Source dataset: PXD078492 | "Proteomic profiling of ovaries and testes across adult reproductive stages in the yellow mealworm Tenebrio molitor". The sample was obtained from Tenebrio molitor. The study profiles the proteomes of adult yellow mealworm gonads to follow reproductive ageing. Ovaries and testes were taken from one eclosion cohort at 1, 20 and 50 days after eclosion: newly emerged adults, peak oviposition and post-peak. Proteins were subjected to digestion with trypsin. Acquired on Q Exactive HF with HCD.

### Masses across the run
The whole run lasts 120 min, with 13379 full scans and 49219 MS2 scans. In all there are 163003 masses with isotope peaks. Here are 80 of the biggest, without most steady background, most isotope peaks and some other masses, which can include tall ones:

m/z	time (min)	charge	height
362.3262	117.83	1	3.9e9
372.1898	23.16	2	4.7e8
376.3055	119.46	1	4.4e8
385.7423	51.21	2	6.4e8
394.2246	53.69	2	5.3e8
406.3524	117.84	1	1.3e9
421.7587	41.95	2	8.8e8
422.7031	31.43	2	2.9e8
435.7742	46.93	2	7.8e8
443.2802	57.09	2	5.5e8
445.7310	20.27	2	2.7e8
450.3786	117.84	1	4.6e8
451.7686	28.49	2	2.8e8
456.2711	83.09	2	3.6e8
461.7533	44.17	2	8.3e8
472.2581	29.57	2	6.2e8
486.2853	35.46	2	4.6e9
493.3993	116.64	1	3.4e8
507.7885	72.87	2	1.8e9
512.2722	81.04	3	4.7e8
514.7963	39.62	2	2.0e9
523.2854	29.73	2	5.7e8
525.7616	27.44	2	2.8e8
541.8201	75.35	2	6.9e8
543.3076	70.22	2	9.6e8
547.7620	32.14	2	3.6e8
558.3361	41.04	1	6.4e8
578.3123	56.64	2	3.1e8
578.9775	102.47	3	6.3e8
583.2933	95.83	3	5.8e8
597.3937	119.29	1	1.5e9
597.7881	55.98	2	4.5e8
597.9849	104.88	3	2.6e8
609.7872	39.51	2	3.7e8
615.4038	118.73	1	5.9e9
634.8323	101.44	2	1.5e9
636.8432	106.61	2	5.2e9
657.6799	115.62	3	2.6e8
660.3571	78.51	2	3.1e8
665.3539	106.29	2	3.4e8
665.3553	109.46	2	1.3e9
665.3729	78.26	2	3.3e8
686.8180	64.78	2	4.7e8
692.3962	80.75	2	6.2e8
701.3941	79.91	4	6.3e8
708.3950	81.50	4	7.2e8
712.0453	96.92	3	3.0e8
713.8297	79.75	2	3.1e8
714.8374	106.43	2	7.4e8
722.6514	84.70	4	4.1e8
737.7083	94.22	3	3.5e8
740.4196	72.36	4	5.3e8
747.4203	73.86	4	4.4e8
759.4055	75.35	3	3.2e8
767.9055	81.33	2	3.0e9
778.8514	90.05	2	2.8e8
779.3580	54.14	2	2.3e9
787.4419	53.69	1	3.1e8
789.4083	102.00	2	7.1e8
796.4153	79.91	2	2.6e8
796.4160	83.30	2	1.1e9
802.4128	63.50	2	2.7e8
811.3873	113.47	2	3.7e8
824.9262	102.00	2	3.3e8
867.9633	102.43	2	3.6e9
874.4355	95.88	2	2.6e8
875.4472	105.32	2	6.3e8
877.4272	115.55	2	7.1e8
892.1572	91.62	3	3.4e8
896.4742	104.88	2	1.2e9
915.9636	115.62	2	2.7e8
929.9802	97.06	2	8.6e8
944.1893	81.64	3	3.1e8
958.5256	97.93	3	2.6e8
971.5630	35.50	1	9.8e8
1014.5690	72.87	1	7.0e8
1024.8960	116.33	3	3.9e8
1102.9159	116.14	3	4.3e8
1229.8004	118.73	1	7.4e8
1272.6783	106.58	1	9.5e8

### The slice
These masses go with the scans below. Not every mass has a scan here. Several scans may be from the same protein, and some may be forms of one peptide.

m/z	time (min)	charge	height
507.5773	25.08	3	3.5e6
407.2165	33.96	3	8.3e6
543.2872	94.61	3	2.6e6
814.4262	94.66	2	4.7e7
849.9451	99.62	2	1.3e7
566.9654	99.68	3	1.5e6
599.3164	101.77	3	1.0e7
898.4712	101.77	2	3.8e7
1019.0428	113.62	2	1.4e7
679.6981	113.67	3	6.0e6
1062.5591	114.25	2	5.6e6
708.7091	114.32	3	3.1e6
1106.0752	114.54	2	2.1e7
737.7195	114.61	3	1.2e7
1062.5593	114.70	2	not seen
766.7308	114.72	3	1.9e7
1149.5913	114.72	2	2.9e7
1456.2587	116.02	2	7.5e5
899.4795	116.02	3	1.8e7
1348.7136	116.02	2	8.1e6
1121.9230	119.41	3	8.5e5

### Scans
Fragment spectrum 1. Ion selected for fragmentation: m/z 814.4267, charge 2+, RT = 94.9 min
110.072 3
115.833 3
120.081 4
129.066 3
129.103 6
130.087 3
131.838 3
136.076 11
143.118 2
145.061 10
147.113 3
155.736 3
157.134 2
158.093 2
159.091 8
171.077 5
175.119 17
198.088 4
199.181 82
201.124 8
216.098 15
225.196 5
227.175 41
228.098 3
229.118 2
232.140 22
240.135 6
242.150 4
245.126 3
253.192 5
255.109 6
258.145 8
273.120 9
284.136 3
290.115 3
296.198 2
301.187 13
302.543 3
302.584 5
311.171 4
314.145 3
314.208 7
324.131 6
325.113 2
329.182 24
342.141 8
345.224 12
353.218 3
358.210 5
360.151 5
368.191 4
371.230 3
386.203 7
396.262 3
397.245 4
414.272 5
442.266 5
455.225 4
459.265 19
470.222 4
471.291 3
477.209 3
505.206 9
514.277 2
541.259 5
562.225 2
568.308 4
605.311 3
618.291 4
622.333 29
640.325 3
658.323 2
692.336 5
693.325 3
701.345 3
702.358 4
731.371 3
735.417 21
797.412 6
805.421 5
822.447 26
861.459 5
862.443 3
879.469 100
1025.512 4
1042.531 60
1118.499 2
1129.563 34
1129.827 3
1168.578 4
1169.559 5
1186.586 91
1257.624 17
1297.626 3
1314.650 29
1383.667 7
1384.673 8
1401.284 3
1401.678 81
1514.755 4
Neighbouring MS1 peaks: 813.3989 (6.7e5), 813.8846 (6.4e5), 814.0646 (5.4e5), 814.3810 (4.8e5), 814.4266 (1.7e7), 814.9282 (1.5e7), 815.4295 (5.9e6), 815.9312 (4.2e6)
Labelled peaks: 175.119 is y1 | 232.140 is y2 | 345.224 is y3 | 459.265 is y4 | 622.333 is y5 | 735.417 is y6 | 822.447 is y7 | 879.469 is y8 | 1042.531 is y9 | 1129.563 is y10 | 1186.586 is y11 | 1257.624 is y12 | 1314.650 is y13 | 1401.678 is y14 | 701.345 is y14^2 | 1514.755 is y15 | 227.175 is b2 | 314.208 is b3 | 371.230 is b4 | 442.266 is b5 | 158.093 is y1-NH3 | 605.311 is y5-NH3 | 861.459 is y8-H2O | 862.443 is y8-NH3 | 1025.512 is y9-NH3 | 1168.578 is y11-H2O | 1169.559 is y11-NH3 | 1297.626 is y13-NH3 | 1383.667 is y14-H2O | 692.336 is y14-H2O^2 | 296.198 is b3-H2O | 353.218 is b4-H2O | 568.308 is b7-H2O | 731.371 is b8-H2O | 199.181 is a2 | 414.272 is a5 | 805.421 is precursor-H2O^2 | 129.066 is internal GA | 145.061 is internal SG | 198.088 is internal SGA-H2O | 201.124 is internal LS | 216.098 is internal SGA | 240.135 is internal LSG-H2O | 258.145 is internal LSG | 273.120 is internal SGAG | 329.182 is internal LSGA | 136.076 is imm(Y) | 1384.673 is y14-H2O iso1
Shortlist:
* ILSGAGSYGSLYNLGR - very strong, 99%
From: 56 kDa early-staged encapsulation-inducing protein (enp-2, Q9Y1W6)

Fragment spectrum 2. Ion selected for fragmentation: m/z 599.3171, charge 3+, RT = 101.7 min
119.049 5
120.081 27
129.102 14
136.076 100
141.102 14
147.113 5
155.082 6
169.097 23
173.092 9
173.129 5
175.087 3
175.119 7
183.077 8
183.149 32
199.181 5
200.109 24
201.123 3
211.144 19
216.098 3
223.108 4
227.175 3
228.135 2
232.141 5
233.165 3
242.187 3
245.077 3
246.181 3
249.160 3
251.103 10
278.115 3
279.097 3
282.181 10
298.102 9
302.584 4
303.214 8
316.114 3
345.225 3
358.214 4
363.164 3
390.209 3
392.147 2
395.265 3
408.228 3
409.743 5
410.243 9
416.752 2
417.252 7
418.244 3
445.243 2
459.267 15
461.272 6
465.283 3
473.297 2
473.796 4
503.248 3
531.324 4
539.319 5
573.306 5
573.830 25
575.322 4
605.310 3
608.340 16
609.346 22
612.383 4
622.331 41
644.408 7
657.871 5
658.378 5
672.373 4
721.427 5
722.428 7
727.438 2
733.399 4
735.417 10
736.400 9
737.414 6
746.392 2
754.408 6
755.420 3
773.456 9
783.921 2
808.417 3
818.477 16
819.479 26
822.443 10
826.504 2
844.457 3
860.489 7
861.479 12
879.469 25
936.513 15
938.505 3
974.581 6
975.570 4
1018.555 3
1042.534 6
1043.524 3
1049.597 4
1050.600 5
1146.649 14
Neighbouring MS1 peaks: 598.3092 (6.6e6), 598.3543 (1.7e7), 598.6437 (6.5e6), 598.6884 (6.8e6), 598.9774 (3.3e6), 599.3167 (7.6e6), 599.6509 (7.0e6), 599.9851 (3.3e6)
Against scan 1, the neutral mass is about 168.09 Da heavier. Recurring here: that scan's y2, y3, y4, y5, y6, y7, y8 and y9. Moved by the same mass: that scan's b2 to 395.265 (b4 here), b4 to 539.319 (b6 here).
Labelled peaks: 175.119 is y1 | 232.141 is y2 | 345.225 is y3 | 459.267 is y4 | 622.331 is y5 | 735.417 is y6 | 822.443 is y7 | 879.469 is y8 | 1042.534 is y9 | 169.097 is b2 | 282.181 is b3 | 395.265 is b4 | 539.319 is b6 | 754.408 is b9 | 605.310 is y5-NH3 | 736.400 is b9-H2O | 1043.524 is b12-H2O | 141.102 is a2 | 216.098 is internal SGA | 136.076 is imm(Y)
Shortlist:
* PAILSGAGSYGSLYNLGR - very strong, 99%
From: 56 kDa early-staged encapsulation-inducing protein (enp-2, Q9Y1W6)

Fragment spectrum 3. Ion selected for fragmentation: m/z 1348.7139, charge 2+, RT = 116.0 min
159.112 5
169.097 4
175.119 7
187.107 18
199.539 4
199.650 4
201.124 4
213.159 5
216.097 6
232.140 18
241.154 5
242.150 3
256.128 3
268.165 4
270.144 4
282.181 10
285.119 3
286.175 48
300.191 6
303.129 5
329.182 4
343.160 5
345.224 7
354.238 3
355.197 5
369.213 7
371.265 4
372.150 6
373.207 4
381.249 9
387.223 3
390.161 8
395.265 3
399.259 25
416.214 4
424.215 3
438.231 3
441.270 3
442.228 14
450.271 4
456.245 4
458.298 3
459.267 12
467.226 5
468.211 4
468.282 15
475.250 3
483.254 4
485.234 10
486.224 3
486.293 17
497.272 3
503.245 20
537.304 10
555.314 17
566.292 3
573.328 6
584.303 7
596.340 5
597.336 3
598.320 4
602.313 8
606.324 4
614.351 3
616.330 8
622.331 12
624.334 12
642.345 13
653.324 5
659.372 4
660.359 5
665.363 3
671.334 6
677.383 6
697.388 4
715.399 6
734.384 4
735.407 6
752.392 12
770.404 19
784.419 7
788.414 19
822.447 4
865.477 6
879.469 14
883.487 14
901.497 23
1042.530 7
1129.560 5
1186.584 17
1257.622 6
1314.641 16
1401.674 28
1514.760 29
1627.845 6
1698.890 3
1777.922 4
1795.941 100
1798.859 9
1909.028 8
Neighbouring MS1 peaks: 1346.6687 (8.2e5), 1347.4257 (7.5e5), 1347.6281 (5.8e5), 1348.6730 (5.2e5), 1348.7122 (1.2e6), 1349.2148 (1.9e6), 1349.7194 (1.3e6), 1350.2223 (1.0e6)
Relative to scan 2, this peptide measures about 900.48 Da heavier. Recurring here: scan 2's y2, y3, y4, y5, y6, y7, y8 and y9.
Labelled peaks: 175.119 is y1 | 232.140 is y2 | 345.224 is y3 | 459.267 is y4 | 622.331 is y5 | 735.407 is y6 | 822.447 is y7 | 879.469 is y8 | 1042.530 is y9 | 1129.560 is y10 | 1186.584 is y11 | 1257.622 is y12 | 1314.641 is y13 | 1401.674 is y14 | 1514.760 is y15 | 1627.845 is y16 | 1698.890 is y17 | 1795.941 is y18 | 1909.028 is y19 | 187.107 is b2 | 286.175 is b3 | 399.259 is b4 | 486.293 is b5 | 573.328 is b6 | 660.359 is b7 | 788.414 is b8 | 901.497 is b9 | 1777.922 is y18-H2O | 169.097 is b2-H2O | 268.165 is b3-H2O | 381.249 is b4-H2O | 468.282 is b5-H2O | 555.314 is b6-H2O | 642.345 is b7-H2O | 770.404 is b8-H2O | 883.487 is b9-H2O | 159.112 is a2 | 371.265 is a4 | 458.298 is a5 | 201.124 is internal LS | 213.159 is internal VL | 216.097 is internal SQ | 242.150 is internal QI | 282.181 is internal IPA | 285.119 is internal SSQ-H2O | 300.191 is internal VLS | 303.129 is internal SSQ | 329.182 is internal SQI | 387.223 is internal VLSS | 390.161 is internal SSSQ | 395.265 is internal IPAI | 416.214 is internal SSQI
Shortlist:
* SVVLSSSQIPAILSGAGSYGSLYNLGR - very strong, 99%
From: 56 kDa early-staged encapsulation-inducing protein (enp-2, Q9Y1W6)

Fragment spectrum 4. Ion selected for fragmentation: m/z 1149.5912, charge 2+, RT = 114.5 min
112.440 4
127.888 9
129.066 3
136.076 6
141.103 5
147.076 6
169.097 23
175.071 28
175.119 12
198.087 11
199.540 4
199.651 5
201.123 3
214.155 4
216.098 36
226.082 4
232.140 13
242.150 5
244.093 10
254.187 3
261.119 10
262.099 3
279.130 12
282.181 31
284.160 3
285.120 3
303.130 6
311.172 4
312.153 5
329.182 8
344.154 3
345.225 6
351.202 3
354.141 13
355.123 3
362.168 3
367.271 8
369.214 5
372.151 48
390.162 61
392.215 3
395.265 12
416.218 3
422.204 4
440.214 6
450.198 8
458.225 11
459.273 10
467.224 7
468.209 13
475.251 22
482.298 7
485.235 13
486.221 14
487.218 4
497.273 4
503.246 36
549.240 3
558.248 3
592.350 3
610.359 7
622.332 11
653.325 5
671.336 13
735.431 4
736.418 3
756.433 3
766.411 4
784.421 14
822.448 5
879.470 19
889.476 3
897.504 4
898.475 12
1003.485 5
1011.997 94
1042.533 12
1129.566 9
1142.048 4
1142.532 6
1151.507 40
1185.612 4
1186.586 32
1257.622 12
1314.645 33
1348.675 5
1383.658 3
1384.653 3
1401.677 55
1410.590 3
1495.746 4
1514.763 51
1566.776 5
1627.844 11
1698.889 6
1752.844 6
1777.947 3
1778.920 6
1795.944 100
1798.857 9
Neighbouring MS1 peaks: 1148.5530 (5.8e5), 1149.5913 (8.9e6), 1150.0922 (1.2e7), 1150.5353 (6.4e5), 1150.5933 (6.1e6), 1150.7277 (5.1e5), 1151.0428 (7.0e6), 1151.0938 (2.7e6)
Compared with scan 3, this peptide measures about 398.25 Da lighter. Recurring here: that scan's y11, y12, y13, y14, y15, y16, y17 and y18. Shifted by that mass: scan 3's b8 to 390.162 (b4 here), b9 to 503.246 (b5 here).
Labelled peaks: 175.119 is y1 | 232.140 is y2 | 345.225 is y3 | 622.332 is y5 | 822.448 is y7 | 879.470 is y8 | 1042.533 is y9 | 1129.566 is y10 | 1186.586 is y11 | 1257.622 is y12 | 1314.645 is y13 | 1401.677 is y14 | 1514.763 is y15 | 1627.844 is y16 | 1698.889 is y17 | 1795.944 is y18 | 898.475 is y18^2 | 175.071 is b2 | 390.162 is b4 | 503.246 is b5 | 671.336 is b7 | 784.421 is b8 | 897.504 is b9 | 1383.658 is y14-H2O | 1384.653 is y14-NH3 | 1778.920 is y18-NH3 | 244.093 is b3-H2O | 372.151 is b4-H2O | 485.235 is b5-H2O | 486.221 is b5-NH3 | 653.325 is b7-H2O | 766.411 is b8-H2O | 147.076 is a2 | 362.168 is a4 | 475.251 is a5 | 129.066 is internal GA | 141.103 is internal PA-CO | 169.097 is internal PA | 198.087 is internal SQ-H2O | 201.123 is internal LS | 214.155 is internal QI-CO | 216.098 is internal SQ | 242.150 is internal QI | 282.181 is internal IPA | 285.120 is internal SSQ-H2O | 303.130 is internal SSQ | 311.172 is internal SQI-H2O | 329.182 is internal SQI | 395.265 is internal IPAI | 482.298 is internal PAILS | 136.076 is imm(Y)
Shortlist:
* SSSQIPAILSGAGSYGSLYNLGR - very strong, 99%
From: 56 kDa early-staged encapsulation-inducing protein (enp-2, Q9Y1W6)

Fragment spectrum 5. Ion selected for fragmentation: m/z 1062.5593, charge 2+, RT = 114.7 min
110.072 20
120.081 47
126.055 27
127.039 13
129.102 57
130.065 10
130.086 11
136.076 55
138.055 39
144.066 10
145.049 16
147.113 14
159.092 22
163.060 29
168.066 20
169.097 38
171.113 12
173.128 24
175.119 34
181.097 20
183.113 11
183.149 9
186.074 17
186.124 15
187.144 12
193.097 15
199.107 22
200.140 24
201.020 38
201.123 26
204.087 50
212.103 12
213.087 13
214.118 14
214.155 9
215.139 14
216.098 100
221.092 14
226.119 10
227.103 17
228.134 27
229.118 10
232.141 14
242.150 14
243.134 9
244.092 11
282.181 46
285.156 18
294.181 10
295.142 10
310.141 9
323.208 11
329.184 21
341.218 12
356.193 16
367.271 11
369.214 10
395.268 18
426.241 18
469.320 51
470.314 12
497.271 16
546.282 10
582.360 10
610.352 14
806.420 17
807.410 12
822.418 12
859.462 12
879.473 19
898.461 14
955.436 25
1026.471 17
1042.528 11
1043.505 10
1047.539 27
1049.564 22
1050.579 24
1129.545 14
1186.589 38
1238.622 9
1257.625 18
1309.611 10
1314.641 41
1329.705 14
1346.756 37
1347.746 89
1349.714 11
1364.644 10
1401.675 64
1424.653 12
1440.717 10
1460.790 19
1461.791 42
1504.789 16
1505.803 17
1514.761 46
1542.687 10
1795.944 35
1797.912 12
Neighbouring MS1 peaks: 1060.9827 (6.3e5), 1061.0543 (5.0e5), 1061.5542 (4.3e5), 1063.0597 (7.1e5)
Against scan 4, this peptide measures about 174.06 Da lighter. Shared peaks include scan 4's y10, y11, y12, y13, y14, y15, y18 and y18^2. Shifted by that mass: that scan's b4 to 216.098 (b2 here), b5 to 329.184 (b3 here), b7 to 497.271 (b5 here), b8 to 610.352 (b6 here).
Labelled peaks: 175.119 is y1 | 232.141 is y2 | 879.473 is y8 | 1042.528 is y9 | 1129.545 is y10 | 1186.589 is y11 | 1257.625 is y12 | 1314.641 is y13 | 1401.675 is y14 | 1514.761 is y15 | 1795.944 is y18 | 898.461 is y18^2 | 216.098 is b2 | 329.184 is b3 | 426.241 is b4 | 497.271 is b5 | 610.352 is b6 | 582.360 is a6 | 282.181 is internal IPA | 285.156 is internal NLG | 395.268 is internal IPAI | 136.076 is imm(Y)
Shortlist:
* SQIPAILSGAGSYGSLYNLGR - very strong, 99%
From: 56 kDa early-staged encapsulation-inducing protein (enp-2, Q9Y1W6)

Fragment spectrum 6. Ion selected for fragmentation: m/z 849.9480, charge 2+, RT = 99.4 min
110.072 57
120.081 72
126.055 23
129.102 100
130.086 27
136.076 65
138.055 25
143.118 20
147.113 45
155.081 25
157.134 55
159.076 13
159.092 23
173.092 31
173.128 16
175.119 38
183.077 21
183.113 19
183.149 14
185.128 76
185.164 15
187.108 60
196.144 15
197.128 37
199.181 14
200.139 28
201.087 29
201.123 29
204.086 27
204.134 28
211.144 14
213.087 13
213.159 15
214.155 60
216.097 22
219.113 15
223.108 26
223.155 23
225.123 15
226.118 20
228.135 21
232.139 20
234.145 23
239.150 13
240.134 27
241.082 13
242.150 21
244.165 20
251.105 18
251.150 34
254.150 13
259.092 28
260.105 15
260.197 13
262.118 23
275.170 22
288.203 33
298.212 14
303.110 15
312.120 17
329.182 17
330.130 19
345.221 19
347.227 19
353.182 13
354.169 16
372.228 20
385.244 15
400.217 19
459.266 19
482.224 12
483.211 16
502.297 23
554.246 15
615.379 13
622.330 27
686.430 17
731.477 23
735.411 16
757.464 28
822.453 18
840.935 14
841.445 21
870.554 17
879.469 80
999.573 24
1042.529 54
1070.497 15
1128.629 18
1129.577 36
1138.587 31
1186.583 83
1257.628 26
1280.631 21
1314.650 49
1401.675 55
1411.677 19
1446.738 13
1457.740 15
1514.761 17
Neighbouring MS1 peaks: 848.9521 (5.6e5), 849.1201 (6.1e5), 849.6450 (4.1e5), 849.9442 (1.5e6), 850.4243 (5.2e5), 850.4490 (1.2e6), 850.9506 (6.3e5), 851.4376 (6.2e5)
Against scan 1, this peptide measures about 71.04 Da heavier. Shared peaks include that scan's y7, y8, y9, y11, y12, y13, y14 and y15. Moved by the same mass: that scan's b2 to 298.212 (b3 here), b3 to 385.244 (b4 here).
Labelled peaks: 175.119 is y1 | 232.139 is y2 | 345.221 is y3 | 459.266 is y4 | 622.330 is y5 | 735.411 is y6 | 822.453 is y7 | 879.469 is y8 | 1042.529 is y9 | 1186.583 is y11 | 1257.628 is y12 | 1314.650 is y13 | 1401.675 is y14 | 1514.761 is y15 | 185.128 is b2 | 298.212 is b3 | 385.244 is b4 | 157.134 is a2 | 840.935 is precursor-H2O^2 | 216.097 is internal SGA | 329.182 is internal LSGA | 136.076 is imm(Y)
Shortlist:
* AILSGAGSYGSLYNLGR - very strong, 99%
From: 56 kDa early-staged encapsulation-inducing protein (enp-2, Q9Y1W6)

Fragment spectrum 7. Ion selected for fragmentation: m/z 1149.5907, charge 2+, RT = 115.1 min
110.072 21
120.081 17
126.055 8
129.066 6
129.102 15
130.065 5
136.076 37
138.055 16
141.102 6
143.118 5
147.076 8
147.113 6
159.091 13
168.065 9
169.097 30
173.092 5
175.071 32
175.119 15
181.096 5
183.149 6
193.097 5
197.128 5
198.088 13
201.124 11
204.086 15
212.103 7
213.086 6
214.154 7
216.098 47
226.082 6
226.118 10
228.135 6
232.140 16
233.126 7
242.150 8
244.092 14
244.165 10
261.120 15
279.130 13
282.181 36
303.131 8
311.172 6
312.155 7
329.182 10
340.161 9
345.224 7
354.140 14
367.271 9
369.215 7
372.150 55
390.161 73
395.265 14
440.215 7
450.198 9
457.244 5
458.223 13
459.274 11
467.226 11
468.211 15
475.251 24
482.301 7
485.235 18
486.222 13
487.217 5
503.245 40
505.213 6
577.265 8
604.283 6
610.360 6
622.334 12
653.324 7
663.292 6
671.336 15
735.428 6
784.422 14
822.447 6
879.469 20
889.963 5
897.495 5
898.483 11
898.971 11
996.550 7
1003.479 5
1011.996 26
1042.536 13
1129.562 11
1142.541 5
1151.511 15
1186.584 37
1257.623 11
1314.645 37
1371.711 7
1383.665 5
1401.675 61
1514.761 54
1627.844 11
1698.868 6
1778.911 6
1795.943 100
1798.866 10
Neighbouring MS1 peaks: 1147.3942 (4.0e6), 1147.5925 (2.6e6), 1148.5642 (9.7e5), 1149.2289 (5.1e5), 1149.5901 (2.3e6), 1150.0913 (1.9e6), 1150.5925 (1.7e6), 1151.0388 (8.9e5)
Same precursor as scan 4. Recurring here: scan 4's y11, y12, y13, y14, y15, y16, y17 and y18.
Labelled peaks: 175.119 is y1 | 232.140 is y2 | 345.224 is y3 | 622.334 is y5 | 822.447 is y7 | 879.469 is y8 | 1042.536 is y9 | 1129.562 is y10 | 1186.584 is y11 | 1257.623 is y12 | 1314.645 is y13 | 1401.675 is y14 | 1514.761 is y15 | 1627.844 is y16 | 1698.868 is y17 | 1795.943 is y18 | 175.071 is b2 | 390.161 is b4 | 503.245 is b5 | 671.336 is b7 | 784.422 is b8 | 1383.665 is y14-H2O | 1778.911 is y18-NH3 | 889.963 is y18-NH3^2 | 244.092 is b3-H2O | 372.150 is b4-H2O | 485.235 is b5-H2O | 486.222 is b5-NH3 | 653.324 is b7-H2O | 147.076 is a2 | 475.251 is a5 | 129.066 is internal GA | 141.102 is internal PA-CO | 169.097 is internal PA | 198.088 is internal SQ-H2O | 201.124 is internal LS | 214.154 is internal QI-CO | 216.098 is internal SQ | 228.135 is internal NL | 242.150 is internal QI | 282.181 is internal IPA | 303.131 is internal SSQ | 311.172 is internal SQI-H2O | 329.182 is internal SQI | 395.265 is internal IPAI | 482.301 is internal PAILS | 136.076 is imm(Y)
Shortlist:
* SSSQIPAILSGAGSYGSLYNLGR - very strong, 99%
From: 56 kDa early-staged encapsulation-inducing protein (enp-2, Q9Y1W6)

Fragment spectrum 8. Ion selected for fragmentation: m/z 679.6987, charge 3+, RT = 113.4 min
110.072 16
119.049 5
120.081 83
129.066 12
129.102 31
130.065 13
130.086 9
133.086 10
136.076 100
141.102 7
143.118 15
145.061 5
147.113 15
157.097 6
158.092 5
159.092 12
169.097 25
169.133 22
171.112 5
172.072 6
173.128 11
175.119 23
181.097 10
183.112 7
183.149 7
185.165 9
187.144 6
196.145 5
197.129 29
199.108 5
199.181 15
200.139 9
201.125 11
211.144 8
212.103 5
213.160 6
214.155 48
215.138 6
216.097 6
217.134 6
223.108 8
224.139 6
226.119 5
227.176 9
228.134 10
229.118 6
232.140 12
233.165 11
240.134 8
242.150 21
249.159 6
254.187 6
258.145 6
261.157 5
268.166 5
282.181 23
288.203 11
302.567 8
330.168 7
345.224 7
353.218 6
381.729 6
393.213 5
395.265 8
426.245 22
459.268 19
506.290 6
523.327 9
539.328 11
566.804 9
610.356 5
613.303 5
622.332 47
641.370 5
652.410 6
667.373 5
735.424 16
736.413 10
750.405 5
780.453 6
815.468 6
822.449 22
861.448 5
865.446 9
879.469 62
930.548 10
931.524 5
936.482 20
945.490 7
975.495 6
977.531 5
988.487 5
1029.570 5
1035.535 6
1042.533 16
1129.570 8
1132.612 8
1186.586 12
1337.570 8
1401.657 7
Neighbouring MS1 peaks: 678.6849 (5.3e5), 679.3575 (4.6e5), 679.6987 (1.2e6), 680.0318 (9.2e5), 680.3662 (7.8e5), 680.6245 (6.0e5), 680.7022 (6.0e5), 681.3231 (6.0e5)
Compared with scan 5, the neutral mass is about 87.03 Da lighter. The peaks in common include scan 5's y1, y2, y8, y9, y10 and y11. Shifted by that mass: that scan's b3 to 242.150 (b2 here), b6 to 523.327 (b5 here).
Labelled peaks: 175.119 is y1 | 232.140 is y2 | 345.224 is y3 | 459.268 is y4 | 622.332 is y5 | 822.449 is y7 | 879.469 is y8 | 1042.533 is y9 | 1129.570 is y10 | 1186.586 is y11 | 242.150 is b2 | 523.327 is b5 | 158.092 is y1-NH3 | 224.139 is b2-H2O | 393.213 is b4-NH3 | 214.155 is a2 | 216.097 is internal SGA | 240.134 is internal LSG-H2O | 258.145 is internal LSG | 282.181 is internal IPA | 395.265 is internal IPAI | 136.076 is imm(Y)
Shortlist:
* QIPAILSGAGSYGSLYNLGR - very strong, 99%
From: 56 kDa early-staged encapsulation-inducing protein (enp-2, Q9Y1W6)

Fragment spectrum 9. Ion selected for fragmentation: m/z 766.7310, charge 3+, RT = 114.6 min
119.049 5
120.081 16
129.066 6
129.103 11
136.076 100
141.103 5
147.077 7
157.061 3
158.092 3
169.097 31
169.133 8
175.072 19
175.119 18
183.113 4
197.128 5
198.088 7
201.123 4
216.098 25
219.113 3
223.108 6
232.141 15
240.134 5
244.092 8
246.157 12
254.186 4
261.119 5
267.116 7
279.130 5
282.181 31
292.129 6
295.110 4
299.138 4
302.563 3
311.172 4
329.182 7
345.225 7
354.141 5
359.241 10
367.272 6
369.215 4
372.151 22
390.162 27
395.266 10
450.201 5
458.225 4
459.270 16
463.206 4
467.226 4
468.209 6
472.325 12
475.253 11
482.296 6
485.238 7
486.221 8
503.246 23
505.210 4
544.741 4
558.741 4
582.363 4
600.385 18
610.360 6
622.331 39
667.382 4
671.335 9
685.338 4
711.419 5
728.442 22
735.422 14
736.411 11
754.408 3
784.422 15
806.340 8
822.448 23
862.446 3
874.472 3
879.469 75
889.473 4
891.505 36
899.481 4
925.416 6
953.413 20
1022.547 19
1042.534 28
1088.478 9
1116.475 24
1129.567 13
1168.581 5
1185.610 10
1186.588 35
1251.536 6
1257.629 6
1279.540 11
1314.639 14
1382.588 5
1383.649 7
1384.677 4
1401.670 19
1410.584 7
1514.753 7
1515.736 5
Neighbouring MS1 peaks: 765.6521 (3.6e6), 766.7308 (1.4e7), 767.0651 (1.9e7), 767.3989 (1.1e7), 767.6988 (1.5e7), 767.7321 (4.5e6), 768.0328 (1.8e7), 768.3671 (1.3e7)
The same neutral mass as scan 4, in a different charge state and at about the same time. Recurring here: scan 4's y8, y9, y10, y11, y12, y13, y14 and y15.
Labelled peaks: 175.119 is y1 | 232.141 is y2 | 345.225 is y3 | 459.270 is y4 | 622.331 is y5 | 735.422 is y6 | 822.448 is y7 | 879.469 is y8 | 1042.534 is y9 | 1129.567 is y10 | 1186.588 is y11 | 1257.629 is y12 | 1314.639 is y13 | 1401.670 is y14 | 1514.753 is y15 | 175.072 is b2 | 390.162 is b4 | 503.246 is b5 | 671.335 is b7 | 784.422 is b8 | 158.092 is y1-NH3 | 862.446 is y8-NH3 | 1168.581 is y11-H2O | 889.473 is y18-H2O^2 | 157.061 is b2-H2O | 244.092 is b3-H2O | 372.151 is b4-H2O | 485.238 is b5-H2O | 486.221 is b5-NH3 | 147.077 is a2 | 475.253 is a5 | 129.066 is internal GA | 141.103 is internal PA-CO | 169.097 is internal PA | 183.113 is internal LS-H2O | 198.088 is internal SQ-H2O | 201.123 is internal LS | 216.098 is internal SQ | 282.181 is internal IPA | 311.172 is internal SQI-H2O | 329.182 is internal SQI | 395.266 is internal IPAI | 482.296 is internal PAILS | 136.076 is imm(Y)
Shortlist:
* SSSQIPAILSGAGSYGSLYNLGR - very strong, 99%
From: 56 kDa early-staged encapsulation-inducing protein (enp-2, Q9Y1W6)

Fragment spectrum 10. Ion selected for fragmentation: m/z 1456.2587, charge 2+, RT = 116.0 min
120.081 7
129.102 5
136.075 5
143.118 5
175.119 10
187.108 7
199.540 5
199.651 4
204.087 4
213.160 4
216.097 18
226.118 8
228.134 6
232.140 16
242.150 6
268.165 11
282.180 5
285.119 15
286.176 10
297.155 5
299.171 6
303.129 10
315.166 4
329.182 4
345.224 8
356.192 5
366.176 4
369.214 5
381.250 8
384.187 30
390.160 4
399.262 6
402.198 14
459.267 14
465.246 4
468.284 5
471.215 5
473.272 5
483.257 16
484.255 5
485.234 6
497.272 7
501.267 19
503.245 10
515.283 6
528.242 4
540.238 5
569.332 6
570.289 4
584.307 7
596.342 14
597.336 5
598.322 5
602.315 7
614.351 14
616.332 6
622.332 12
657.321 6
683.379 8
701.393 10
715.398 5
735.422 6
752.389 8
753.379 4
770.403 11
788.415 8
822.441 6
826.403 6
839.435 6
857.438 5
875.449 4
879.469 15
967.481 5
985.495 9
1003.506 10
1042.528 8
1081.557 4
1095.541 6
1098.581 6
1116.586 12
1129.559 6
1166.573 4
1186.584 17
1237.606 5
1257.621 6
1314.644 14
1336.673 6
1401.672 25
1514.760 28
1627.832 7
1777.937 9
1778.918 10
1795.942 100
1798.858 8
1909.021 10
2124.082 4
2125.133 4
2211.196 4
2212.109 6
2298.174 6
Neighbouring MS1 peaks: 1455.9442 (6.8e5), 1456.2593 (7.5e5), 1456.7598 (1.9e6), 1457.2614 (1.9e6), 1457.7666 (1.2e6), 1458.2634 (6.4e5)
Compared with scan 3, the neutral mass is about 215.09 Da heavier. Recurring here: scan 3's y11, y12, y13, y14, y15, y16, y18 and y19. Moved by the same mass: that scan's b2 to 402.198 (b4 here), b3 to 501.267 (b5 here), b4 to 614.351 (b6 here), b6 to 788.415 (b8 here), b7 to 875.449 (b9 here).
Labelled peaks: 175.119 is y1 | 232.140 is y2 | 345.224 is y3 | 459.267 is y4 | 622.332 is y5 | 735.422 is y6 | 822.441 is y7 | 879.469 is y8 | 1042.528 is y9 | 1129.559 is y10 | 1186.584 is y11 | 1257.621 is y12 | 1314.644 is y13 | 1401.672 is y14 | 1514.760 is y15 | 1627.832 is y16 | 1795.942 is y18 | 1909.021 is y19 | 2124.082 is y21 | 2298.174 is y23 | 216.097 is b2 | 303.129 is b3 | 402.198 is b4 | 501.267 is b5 | 614.351 is b6 | 788.415 is b8 | 875.449 is b9 | 1003.506 is b10 | 1116.586 is b11 | 1777.937 is y18-H2O | 1778.918 is y18-NH3 | 285.119 is b3-H2O | 384.187 is b4-H2O | 483.257 is b5-H2O | 596.342 is b6-H2O | 683.379 is b7-H2O | 770.403 is b8-H2O | 857.438 is b9-H2O | 985.495 is b10-H2O | 1098.581 is b11-H2O | 473.272 is a5 | 187.108 is internal SV | 213.160 is internal VL | 228.134 is internal NL | 242.150 is internal QI | 268.165 is internal SVV-H2O | 282.180 is internal IPA | 286.176 is internal SVV | 297.155 is internal QSV-H2O | 315.166 is internal QSV | 329.182 is internal SQI | 390.160 is internal SSSQ | 399.262 is internal SVVL | 136.075 is imm(Y)
Shortlist:
* SQSVVLSSSQIPAILSGAGSYGSLYNLGR - very strong, 99%
From: 56 kDa early-staged encapsulation-inducing protein (enp-2, Q9Y1W6)

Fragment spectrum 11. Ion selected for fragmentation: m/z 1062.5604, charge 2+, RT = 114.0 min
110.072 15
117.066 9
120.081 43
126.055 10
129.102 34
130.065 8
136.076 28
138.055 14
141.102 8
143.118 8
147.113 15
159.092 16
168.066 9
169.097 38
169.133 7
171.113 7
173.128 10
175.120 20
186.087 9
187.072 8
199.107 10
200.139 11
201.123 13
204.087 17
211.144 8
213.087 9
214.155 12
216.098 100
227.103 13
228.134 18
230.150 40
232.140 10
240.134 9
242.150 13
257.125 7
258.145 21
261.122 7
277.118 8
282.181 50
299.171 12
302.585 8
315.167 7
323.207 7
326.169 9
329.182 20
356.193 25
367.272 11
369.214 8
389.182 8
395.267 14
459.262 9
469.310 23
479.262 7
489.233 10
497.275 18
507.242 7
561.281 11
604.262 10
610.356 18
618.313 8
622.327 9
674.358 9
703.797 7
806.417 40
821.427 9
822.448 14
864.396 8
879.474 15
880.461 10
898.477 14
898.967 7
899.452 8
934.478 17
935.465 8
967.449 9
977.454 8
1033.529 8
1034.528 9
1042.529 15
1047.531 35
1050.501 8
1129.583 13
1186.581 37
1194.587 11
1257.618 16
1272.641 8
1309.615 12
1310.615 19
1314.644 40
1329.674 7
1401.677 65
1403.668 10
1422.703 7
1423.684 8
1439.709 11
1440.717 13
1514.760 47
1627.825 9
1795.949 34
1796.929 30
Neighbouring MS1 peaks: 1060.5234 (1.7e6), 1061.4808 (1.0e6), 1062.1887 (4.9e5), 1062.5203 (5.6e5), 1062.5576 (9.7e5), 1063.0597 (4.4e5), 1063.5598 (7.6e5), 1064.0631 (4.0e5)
Same precursor as scan 5. The peaks in common include scan 5's y9, y11, y12, y13, y14, y15, y18 and y18^2.
Labelled peaks: 175.120 is y1 | 232.140 is y2 | 459.262 is y4 | 622.327 is y5 | 822.448 is y7 | 879.474 is y8 | 1042.529 is y9 | 1129.583 is y10 | 1186.581 is y11 | 1257.618 is y12 | 1314.644 is y13 | 1401.677 is y14 | 1514.760 is y15 | 1627.825 is y16 | 1795.949 is y18 | 898.477 is y18^2 | 216.098 is b2 | 329.182 is b3 | 497.275 is b5 | 610.356 is b6 | 479.262 is b5-H2O | 186.087 is internal GAG | 240.134 is internal LSG-H2O | 258.145 is internal LSG | 282.181 is internal IPA | 395.267 is internal IPAI | 136.076 is imm(Y)
Shortlist:
* SQIPAILSGAGSYGSLYNLGR - very strong, 99%
From: 56 kDa early-staged encapsulation-inducing protein (enp-2, Q9Y1W6)

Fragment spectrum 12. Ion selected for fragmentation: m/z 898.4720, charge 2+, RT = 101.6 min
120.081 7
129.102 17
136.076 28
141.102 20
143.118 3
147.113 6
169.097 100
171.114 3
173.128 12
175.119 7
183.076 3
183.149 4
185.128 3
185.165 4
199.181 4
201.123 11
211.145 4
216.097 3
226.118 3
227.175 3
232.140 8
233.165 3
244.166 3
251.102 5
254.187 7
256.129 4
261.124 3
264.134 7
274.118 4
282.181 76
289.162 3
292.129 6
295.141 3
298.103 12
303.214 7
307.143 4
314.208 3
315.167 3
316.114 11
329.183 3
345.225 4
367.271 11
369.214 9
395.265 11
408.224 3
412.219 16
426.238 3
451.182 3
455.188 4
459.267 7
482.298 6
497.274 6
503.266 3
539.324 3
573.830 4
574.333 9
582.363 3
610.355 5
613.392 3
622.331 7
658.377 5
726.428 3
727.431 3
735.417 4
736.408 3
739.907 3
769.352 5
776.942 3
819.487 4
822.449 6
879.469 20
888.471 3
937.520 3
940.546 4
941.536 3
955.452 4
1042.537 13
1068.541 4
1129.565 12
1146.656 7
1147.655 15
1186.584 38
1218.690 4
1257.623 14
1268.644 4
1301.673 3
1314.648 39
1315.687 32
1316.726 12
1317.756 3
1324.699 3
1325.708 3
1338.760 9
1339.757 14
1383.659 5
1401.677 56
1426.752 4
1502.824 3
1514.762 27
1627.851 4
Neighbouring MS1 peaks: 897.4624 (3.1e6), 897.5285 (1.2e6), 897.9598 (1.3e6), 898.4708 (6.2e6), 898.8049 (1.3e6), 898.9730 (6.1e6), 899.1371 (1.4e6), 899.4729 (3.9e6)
Same neutral mass as scan 2, at another charge and at about the same time. Recurring here: that scan's y2, y3, y4, y5, y6, y7, y8 and y9.
Labelled peaks: 175.119 is y1 | 232.140 is y2 | 345.225 is y3 | 459.267 is y4 | 622.331 is y5 | 735.417 is y6 | 822.449 is y7 | 879.469 is y8 | 1042.537 is y9 | 1129.565 is y10 | 1186.584 is y11 | 1257.623 is y12 | 1314.648 is y13 | 1401.677 is y14 | 1514.762 is y15 | 1627.851 is y16 | 169.097 is b2 | 282.181 is b3 | 395.265 is b4 | 482.298 is b5 | 539.324 is b6 | 610.355 is b7 | 1383.659 is y14-H2O | 141.102 is a2 | 254.187 is a3 | 367.271 is a4 | 582.363 is a7 | 143.118 is internal LG-CO | 171.114 is internal LG | 173.128 is internal LS-CO | 185.128 is internal AI | 199.181 is internal IL-CO | 201.123 is internal LS | 216.097 is internal SGA | 227.175 is internal IL | 251.102 is internal SY | 314.208 is internal ILS | 329.183 is internal LSGA | 136.076 is imm(Y)
Shortlist:
* PAILSGAGSYGSLYNLGR - very strong, 99%
From: 56 kDa early-staged encapsulation-inducing protein (enp-2, Q9Y1W6)

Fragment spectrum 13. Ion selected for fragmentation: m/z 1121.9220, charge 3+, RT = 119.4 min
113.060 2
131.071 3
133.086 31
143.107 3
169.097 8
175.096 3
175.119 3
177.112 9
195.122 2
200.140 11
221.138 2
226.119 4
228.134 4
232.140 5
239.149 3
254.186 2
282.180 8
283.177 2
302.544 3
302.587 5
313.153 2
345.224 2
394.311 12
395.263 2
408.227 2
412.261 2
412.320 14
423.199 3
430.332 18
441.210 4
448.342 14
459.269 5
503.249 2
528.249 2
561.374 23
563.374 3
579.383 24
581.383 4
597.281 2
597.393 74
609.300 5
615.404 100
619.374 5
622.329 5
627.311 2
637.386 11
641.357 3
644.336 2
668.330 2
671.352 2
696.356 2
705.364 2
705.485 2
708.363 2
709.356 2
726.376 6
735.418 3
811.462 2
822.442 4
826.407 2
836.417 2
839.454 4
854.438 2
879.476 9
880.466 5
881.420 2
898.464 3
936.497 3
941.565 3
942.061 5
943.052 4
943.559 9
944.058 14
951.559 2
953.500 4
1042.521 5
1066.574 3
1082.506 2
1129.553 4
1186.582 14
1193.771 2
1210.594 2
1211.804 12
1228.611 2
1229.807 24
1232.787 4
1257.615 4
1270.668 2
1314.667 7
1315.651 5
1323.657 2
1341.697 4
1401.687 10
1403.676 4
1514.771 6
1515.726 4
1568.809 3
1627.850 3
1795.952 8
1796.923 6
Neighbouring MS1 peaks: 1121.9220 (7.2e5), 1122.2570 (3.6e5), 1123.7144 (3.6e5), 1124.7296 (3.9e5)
Against scan 10, this peptide measures about 452.24 Da heavier. The peaks in common include that scan's y10, y11, y12, y13, y14, y15, y16 and y18. Shifted by that mass: that scan's b2 to 668.330 (b6 here), b4 to 854.438 (b8 here), b5 to 953.500 (b9 here), b6 to 1066.574 (b10 here), b11 to 1568.809 (b15 here).
Labelled peaks: 175.119 is y1 | 232.140 is y2 | 345.224 is y3 | 459.269 is y4 | 622.329 is y5 | 735.418 is y6 | 822.442 is y7 | 879.476 is y8 | 1042.521 is y9 | 1129.553 is y10 | 1186.582 is y11 | 1257.615 is y12 | 1314.667 is y13 | 1401.687 is y14 | 1514.771 is y15 | 1627.850 is y16 | 1795.952 is y18 | 898.464 is y18^2 | 228.134 is b2 | 668.330 is b6 | 854.438 is b8 | 953.500 is b9 | 1066.574 is b10 | 1568.809 is b15 | 836.417 is b8-H2O | 200.140 is a2
Shortlist:
* [+57.0215]-GIPQSQSVVLSSSQIPAILSGAGSYGSLYNLGR - moderate, 75%
From: 56 kDa early-staged encapsulation-inducing protein (enp-2, Q9Y1W6), if the peptide is right

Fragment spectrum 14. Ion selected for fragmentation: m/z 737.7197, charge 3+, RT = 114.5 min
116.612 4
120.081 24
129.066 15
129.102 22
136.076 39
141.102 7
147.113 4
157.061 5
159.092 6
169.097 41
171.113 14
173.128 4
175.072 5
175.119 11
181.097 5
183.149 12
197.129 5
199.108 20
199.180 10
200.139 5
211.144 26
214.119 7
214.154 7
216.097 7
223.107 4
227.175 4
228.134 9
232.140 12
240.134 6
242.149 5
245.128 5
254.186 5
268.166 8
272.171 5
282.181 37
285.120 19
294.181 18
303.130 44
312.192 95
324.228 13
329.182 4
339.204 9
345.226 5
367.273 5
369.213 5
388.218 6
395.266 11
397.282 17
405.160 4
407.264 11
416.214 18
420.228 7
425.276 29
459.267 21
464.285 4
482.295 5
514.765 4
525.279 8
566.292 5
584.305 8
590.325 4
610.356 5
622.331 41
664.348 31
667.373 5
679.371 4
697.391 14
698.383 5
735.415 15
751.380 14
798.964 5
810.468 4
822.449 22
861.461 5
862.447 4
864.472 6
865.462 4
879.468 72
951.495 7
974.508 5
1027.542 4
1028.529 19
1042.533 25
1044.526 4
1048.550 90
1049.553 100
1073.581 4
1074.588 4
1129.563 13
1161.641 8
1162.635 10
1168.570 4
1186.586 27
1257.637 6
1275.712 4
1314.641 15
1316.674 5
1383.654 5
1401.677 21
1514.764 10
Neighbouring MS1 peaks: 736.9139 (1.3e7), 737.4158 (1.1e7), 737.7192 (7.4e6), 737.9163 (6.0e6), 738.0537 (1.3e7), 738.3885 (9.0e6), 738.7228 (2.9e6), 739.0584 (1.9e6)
Compared with scan 7, the neutral mass is about 87.03 Da lighter. Shared peaks include scan 7's y7, y8, y9, y10, y11, y13, y14 and y15. Shifted by that mass: scan 7's b4 to 303.130 (b3 here), b5 to 416.214 (b4 here), b7 to 584.305 (b6 here), b8 to 697.391 (b7 here).
Labelled peaks: 175.119 is y1 | 232.140 is y2 | 345.226 is y3 | 459.267 is y4 | 622.331 is y5 | 735.415 is y6 | 822.449 is y7 | 879.468 is y8 | 1042.533 is y9 | 1129.563 is y10 | 1186.586 is y11 | 1314.641 is y13 | 1401.677 is y14 | 1514.764 is y15 | 175.072 is b2 | 303.130 is b3 | 416.214 is b4 | 584.305 is b6 | 697.391 is b7 | 810.468 is b8 | 861.461 is y8-H2O | 862.447 is y8-NH3 | 1168.570 is y11-H2O | 1383.654 is y14-H2O | 157.061 is b2-H2O | 285.120 is b3-H2O | 566.292 is b6-H2O | 679.371 is b7-H2O | 388.218 is a4 | 216.097 is internal SGA | 282.181 is internal IPA | 329.182 is internal SQI | 339.204 is internal QIP | 395.266 is internal IPAI | 482.295 is internal PAILS | 136.076 is imm(Y)
Shortlist:
* SSQIPAILSGAGSYGSLYNLGR - very strong, 99%
From: 56 kDa early-staged encapsulation-inducing protein (enp-2, Q9Y1W6)

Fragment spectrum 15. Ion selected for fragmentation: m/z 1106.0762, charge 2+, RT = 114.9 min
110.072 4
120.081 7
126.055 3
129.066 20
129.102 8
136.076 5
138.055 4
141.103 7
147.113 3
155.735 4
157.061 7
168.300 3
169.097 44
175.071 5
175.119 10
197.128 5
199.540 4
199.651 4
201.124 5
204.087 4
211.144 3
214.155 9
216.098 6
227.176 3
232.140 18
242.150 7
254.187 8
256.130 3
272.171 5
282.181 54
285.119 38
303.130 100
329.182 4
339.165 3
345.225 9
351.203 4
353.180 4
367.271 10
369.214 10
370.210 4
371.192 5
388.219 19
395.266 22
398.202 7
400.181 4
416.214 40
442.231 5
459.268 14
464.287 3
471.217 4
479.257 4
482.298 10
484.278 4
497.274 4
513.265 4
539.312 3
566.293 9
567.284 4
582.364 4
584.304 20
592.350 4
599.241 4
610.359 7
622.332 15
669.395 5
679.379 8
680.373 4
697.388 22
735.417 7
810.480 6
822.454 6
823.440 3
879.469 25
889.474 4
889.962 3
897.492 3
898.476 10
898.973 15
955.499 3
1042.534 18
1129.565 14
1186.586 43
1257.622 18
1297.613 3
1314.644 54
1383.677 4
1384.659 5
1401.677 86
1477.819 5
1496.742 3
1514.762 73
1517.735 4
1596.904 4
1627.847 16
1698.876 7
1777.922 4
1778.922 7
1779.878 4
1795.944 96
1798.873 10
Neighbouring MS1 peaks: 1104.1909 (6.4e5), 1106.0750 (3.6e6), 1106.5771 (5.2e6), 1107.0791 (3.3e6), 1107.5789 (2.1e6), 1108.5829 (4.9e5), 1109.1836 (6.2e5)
The same neutral mass as scan 14, at another charge and at about the same time. The peaks in common include scan 14's y7, y8, y9, y10, y11, y13, y14 and y15.
Labelled peaks: 175.119 is y1 | 232.140 is y2 | 345.225 is y3 | 459.268 is y4 | 622.332 is y5 | 735.417 is y6 | 822.454 is y7 | 879.469 is y8 | 1042.534 is y9 | 1129.565 is y10 | 1186.586 is y11 | 1257.622 is y12 | 1314.644 is y13 | 1401.677 is y14 | 1514.762 is y15 | 1627.847 is y16 | 1698.876 is y17 | 1795.944 is y18 | 898.476 is y18^2 | 175.071 is b2 | 303.130 is b3 | 416.214 is b4 | 513.265 is b5 | 584.304 is b6 | 697.388 is b7 | 810.480 is b8 | 1297.613 is y13-NH3 | 1383.677 is y14-H2O | 1384.659 is y14-NH3 | 1496.742 is y15-H2O | 1777.922 is y18-H2O | 1778.922 is y18-NH3 | 889.474 is y18-H2O^2 | 889.962 is y18-NH3^2 | 157.061 is b2-H2O | 285.119 is b3-H2O | 398.202 is b4-H2O | 566.293 is b6-H2O | 679.379 is b7-H2O | 388.219 is a4 | 669.395 is a7 | 129.066 is internal GA | 141.103 is internal PA-CO | 169.097 is internal PA | 201.124 is internal LS | 211.144 is internal IP | 214.155 is internal QI-CO | 216.098 is internal SQ | 227.176 is internal IL | 242.150 is internal QI | 282.181 is internal IPA | 329.182 is internal SQI | 395.266 is internal IPAI | 482.298 is internal PAILS | 136.076 is imm(Y) | 898.973 is y18^2 iso1
Shortlist:
* SSQIPAILSGAGSYGSLYNLGR - very strong, 99%
From: 56 kDa early-staged encapsulation-inducing protein (enp-2, Q9Y1W6)

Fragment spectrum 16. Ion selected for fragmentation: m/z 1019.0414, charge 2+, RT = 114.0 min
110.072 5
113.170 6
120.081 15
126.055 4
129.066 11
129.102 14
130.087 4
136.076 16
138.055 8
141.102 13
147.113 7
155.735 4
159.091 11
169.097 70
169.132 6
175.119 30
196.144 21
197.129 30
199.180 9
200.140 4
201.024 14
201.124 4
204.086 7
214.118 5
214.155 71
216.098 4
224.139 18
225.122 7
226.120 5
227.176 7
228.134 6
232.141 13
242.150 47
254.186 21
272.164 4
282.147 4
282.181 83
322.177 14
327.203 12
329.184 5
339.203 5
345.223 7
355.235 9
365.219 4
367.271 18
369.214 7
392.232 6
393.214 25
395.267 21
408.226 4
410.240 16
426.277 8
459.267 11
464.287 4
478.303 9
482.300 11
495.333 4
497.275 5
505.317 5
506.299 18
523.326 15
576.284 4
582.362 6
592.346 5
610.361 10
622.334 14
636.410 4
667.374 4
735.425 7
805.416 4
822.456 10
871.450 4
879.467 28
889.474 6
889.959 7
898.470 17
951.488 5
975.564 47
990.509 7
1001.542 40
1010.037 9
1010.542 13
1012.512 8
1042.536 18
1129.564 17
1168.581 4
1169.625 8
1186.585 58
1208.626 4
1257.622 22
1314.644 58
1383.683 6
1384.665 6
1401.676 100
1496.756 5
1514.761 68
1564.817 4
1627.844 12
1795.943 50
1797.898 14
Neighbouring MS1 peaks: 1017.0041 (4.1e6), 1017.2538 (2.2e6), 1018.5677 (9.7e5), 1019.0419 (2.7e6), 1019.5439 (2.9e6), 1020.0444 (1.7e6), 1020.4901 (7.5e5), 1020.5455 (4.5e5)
The same neutral mass as scan 8, in a different charge state. Recurring here: that scan's y2, y3, y4, y5, y8, y9, y10 and y11.
Labelled peaks: 175.119 is y1 | 232.141 is y2 | 345.223 is y3 | 459.267 is y4 | 622.334 is y5 | 879.467 is y8 | 1042.536 is y9 | 1129.564 is y10 | 1186.585 is y11 | 1257.622 is y12 | 1314.644 is y13 | 1401.676 is y14 | 1514.761 is y15 | 1627.844 is y16 | 1795.943 is y18 | 898.470 is y18^2 | 242.150 is b2 | 339.203 is b3 | 410.240 is b4 | 523.326 is b5 | 636.410 is b6 | 805.416 is y7-NH3 | 1168.581 is y11-H2O | 1496.756 is y15-H2O | 889.474 is y18-H2O^2 | 889.959 is y18-NH3^2 | 224.139 is b2-H2O | 225.122 is b2-NH3 | 322.177 is b3-NH3 | 392.232 is b4-H2O | 393.214 is b4-NH3 | 505.317 is b5-H2O | 506.299 is b5-NH3 | 214.155 is a2 | 1010.037 is precursor-H2O^2 | 129.066 is internal GA | 141.102 is internal PA-CO | 169.097 is internal PA | 199.180 is internal IL-CO | 200.140 is internal NL-CO | 201.124 is internal LS | 216.098 is internal SGA | 227.176 is internal IL | 228.134 is internal NL | 282.181 is internal IPA | 329.184 is internal LSGA | 395.267 is internal IPAI | 482.300 is internal PAILS | 136.076 is imm(Y) | 1010.542 is precursor-H2O^2 iso1
Shortlist:
* QIPAILSGAGSYGSLYNLGR - very strong, 99%
From: 56 kDa early-staged encapsulation-inducing protein (enp-2, Q9Y1W6)

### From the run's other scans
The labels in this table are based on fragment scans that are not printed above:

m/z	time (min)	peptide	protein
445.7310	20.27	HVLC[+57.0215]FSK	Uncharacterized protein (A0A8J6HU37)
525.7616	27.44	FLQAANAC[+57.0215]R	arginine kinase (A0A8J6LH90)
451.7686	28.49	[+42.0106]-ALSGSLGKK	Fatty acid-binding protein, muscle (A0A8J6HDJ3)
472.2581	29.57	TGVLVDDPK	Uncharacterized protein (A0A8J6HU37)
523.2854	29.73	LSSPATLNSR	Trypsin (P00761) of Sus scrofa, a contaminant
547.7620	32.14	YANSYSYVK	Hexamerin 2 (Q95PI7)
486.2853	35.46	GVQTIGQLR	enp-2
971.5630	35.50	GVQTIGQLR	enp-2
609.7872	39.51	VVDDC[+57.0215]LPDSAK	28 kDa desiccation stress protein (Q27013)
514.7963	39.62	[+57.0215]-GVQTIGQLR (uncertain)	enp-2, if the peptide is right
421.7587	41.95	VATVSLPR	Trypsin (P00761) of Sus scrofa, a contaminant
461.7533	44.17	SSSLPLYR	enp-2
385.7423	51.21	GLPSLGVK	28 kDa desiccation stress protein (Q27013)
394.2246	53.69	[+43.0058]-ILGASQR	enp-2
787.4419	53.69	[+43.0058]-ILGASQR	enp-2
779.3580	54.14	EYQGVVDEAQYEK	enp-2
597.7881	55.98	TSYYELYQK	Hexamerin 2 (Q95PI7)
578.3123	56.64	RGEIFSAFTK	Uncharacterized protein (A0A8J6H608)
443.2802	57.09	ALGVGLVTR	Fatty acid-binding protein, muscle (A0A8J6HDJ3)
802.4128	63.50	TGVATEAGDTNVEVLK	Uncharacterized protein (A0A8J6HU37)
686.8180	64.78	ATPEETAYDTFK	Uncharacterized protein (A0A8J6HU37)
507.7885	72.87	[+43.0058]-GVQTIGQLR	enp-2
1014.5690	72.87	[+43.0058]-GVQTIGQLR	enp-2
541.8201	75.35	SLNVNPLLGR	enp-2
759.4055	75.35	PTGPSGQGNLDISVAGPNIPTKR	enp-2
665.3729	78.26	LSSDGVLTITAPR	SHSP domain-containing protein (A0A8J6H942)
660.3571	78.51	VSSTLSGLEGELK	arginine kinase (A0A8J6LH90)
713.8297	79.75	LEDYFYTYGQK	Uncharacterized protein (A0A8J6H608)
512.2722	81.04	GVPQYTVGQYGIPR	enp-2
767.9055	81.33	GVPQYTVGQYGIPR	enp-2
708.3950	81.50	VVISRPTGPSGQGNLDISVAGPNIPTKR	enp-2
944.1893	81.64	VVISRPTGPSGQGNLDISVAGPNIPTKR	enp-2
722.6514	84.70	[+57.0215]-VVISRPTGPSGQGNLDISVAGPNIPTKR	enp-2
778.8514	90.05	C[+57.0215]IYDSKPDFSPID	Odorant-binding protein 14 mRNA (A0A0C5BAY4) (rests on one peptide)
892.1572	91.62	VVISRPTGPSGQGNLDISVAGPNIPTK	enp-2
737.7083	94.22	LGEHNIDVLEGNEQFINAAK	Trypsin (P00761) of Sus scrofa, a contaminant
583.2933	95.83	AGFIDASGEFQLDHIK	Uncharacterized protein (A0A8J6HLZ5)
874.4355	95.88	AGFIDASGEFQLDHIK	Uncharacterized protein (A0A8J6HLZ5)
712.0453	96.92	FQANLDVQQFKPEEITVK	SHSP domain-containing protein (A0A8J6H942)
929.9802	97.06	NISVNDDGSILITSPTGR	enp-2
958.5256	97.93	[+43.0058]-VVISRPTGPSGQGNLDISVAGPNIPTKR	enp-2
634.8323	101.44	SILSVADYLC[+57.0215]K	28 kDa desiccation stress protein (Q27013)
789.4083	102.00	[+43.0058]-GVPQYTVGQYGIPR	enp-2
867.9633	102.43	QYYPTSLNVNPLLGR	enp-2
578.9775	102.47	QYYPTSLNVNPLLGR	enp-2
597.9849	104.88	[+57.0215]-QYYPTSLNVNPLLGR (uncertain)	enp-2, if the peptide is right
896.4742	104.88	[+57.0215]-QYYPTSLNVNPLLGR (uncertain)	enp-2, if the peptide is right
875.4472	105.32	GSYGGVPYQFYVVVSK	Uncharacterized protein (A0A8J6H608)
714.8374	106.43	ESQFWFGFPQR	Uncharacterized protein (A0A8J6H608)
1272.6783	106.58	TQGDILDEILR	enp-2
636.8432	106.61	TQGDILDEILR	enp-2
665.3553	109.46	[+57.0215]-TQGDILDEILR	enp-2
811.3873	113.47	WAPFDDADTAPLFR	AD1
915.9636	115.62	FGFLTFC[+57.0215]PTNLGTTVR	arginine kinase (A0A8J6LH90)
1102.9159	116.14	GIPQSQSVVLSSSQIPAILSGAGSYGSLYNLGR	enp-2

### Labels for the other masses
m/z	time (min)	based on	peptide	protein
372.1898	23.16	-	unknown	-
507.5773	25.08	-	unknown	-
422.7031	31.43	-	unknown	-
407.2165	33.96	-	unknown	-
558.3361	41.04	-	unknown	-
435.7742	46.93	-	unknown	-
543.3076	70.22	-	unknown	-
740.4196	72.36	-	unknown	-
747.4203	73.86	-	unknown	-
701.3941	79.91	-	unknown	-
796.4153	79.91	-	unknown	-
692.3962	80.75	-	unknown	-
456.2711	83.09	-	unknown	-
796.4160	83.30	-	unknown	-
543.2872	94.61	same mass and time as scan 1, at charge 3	ILSGAGSYGSLYNLGR	enp-2
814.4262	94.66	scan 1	ILSGAGSYGSLYNLGR	enp-2
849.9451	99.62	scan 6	AILSGAGSYGSLYNLGR	enp-2
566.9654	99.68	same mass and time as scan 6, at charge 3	AILSGAGSYGSLYNLGR	enp-2
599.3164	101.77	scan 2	PAILSGAGSYGSLYNLGR	enp-2
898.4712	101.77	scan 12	PAILSGAGSYGSLYNLGR	enp-2
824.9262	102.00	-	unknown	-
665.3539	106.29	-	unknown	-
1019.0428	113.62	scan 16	QIPAILSGAGSYGSLYNLGR	enp-2
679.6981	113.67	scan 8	QIPAILSGAGSYGSLYNLGR	enp-2
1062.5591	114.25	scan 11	SQIPAILSGAGSYGSLYNLGR	enp-2
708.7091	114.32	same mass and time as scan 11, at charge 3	SQIPAILSGAGSYGSLYNLGR	enp-2
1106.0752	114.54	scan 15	SSQIPAILSGAGSYGSLYNLGR	enp-2
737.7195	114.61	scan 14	SSQIPAILSGAGSYGSLYNLGR	enp-2
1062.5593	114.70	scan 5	SQIPAILSGAGSYGSLYNLGR	enp-2
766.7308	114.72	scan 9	SSSQIPAILSGAGSYGSLYNLGR	enp-2
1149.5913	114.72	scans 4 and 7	SSSQIPAILSGAGSYGSLYNLGR	enp-2
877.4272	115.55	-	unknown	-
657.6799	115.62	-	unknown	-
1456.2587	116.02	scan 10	SQSVVLSSSQIPAILSGAGSYGSLYNLGR	enp-2
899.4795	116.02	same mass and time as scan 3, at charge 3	SVVLSSSQIPAILSGAGSYGSLYNLGR	enp-2
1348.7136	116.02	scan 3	SVVLSSSQIPAILSGAGSYGSLYNLGR	enp-2
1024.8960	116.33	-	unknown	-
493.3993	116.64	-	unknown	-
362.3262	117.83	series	likely an ethoxylated polymer, in a series 44.026 Da apart in neutral mass	-
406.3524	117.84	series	likely an ethoxylated polymer, in a series 44.026 Da apart in neutral mass	-
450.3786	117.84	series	likely an ethoxylated polymer, in a series 44.026 Da apart in neutral mass	-
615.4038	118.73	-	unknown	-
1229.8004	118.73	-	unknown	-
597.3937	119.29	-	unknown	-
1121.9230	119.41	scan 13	[+57.0215]-GIPQSQSVVLSSSQIPAILSGAGSYGSLYNLGR (uncertain)	enp-2, if the peptide is right
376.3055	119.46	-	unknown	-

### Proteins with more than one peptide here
- Scans 1, 2, 3, 4, 5, 6, 7, 8, 9, 10, 11, 12, 14, 15 and 16: 9 peptides of 56 kDa early-staged encapsulation-inducing protein (enp-2, Q9Y1W6). These scans cover residues 270-298 of its 579 residues. Scan 13 may belong here too.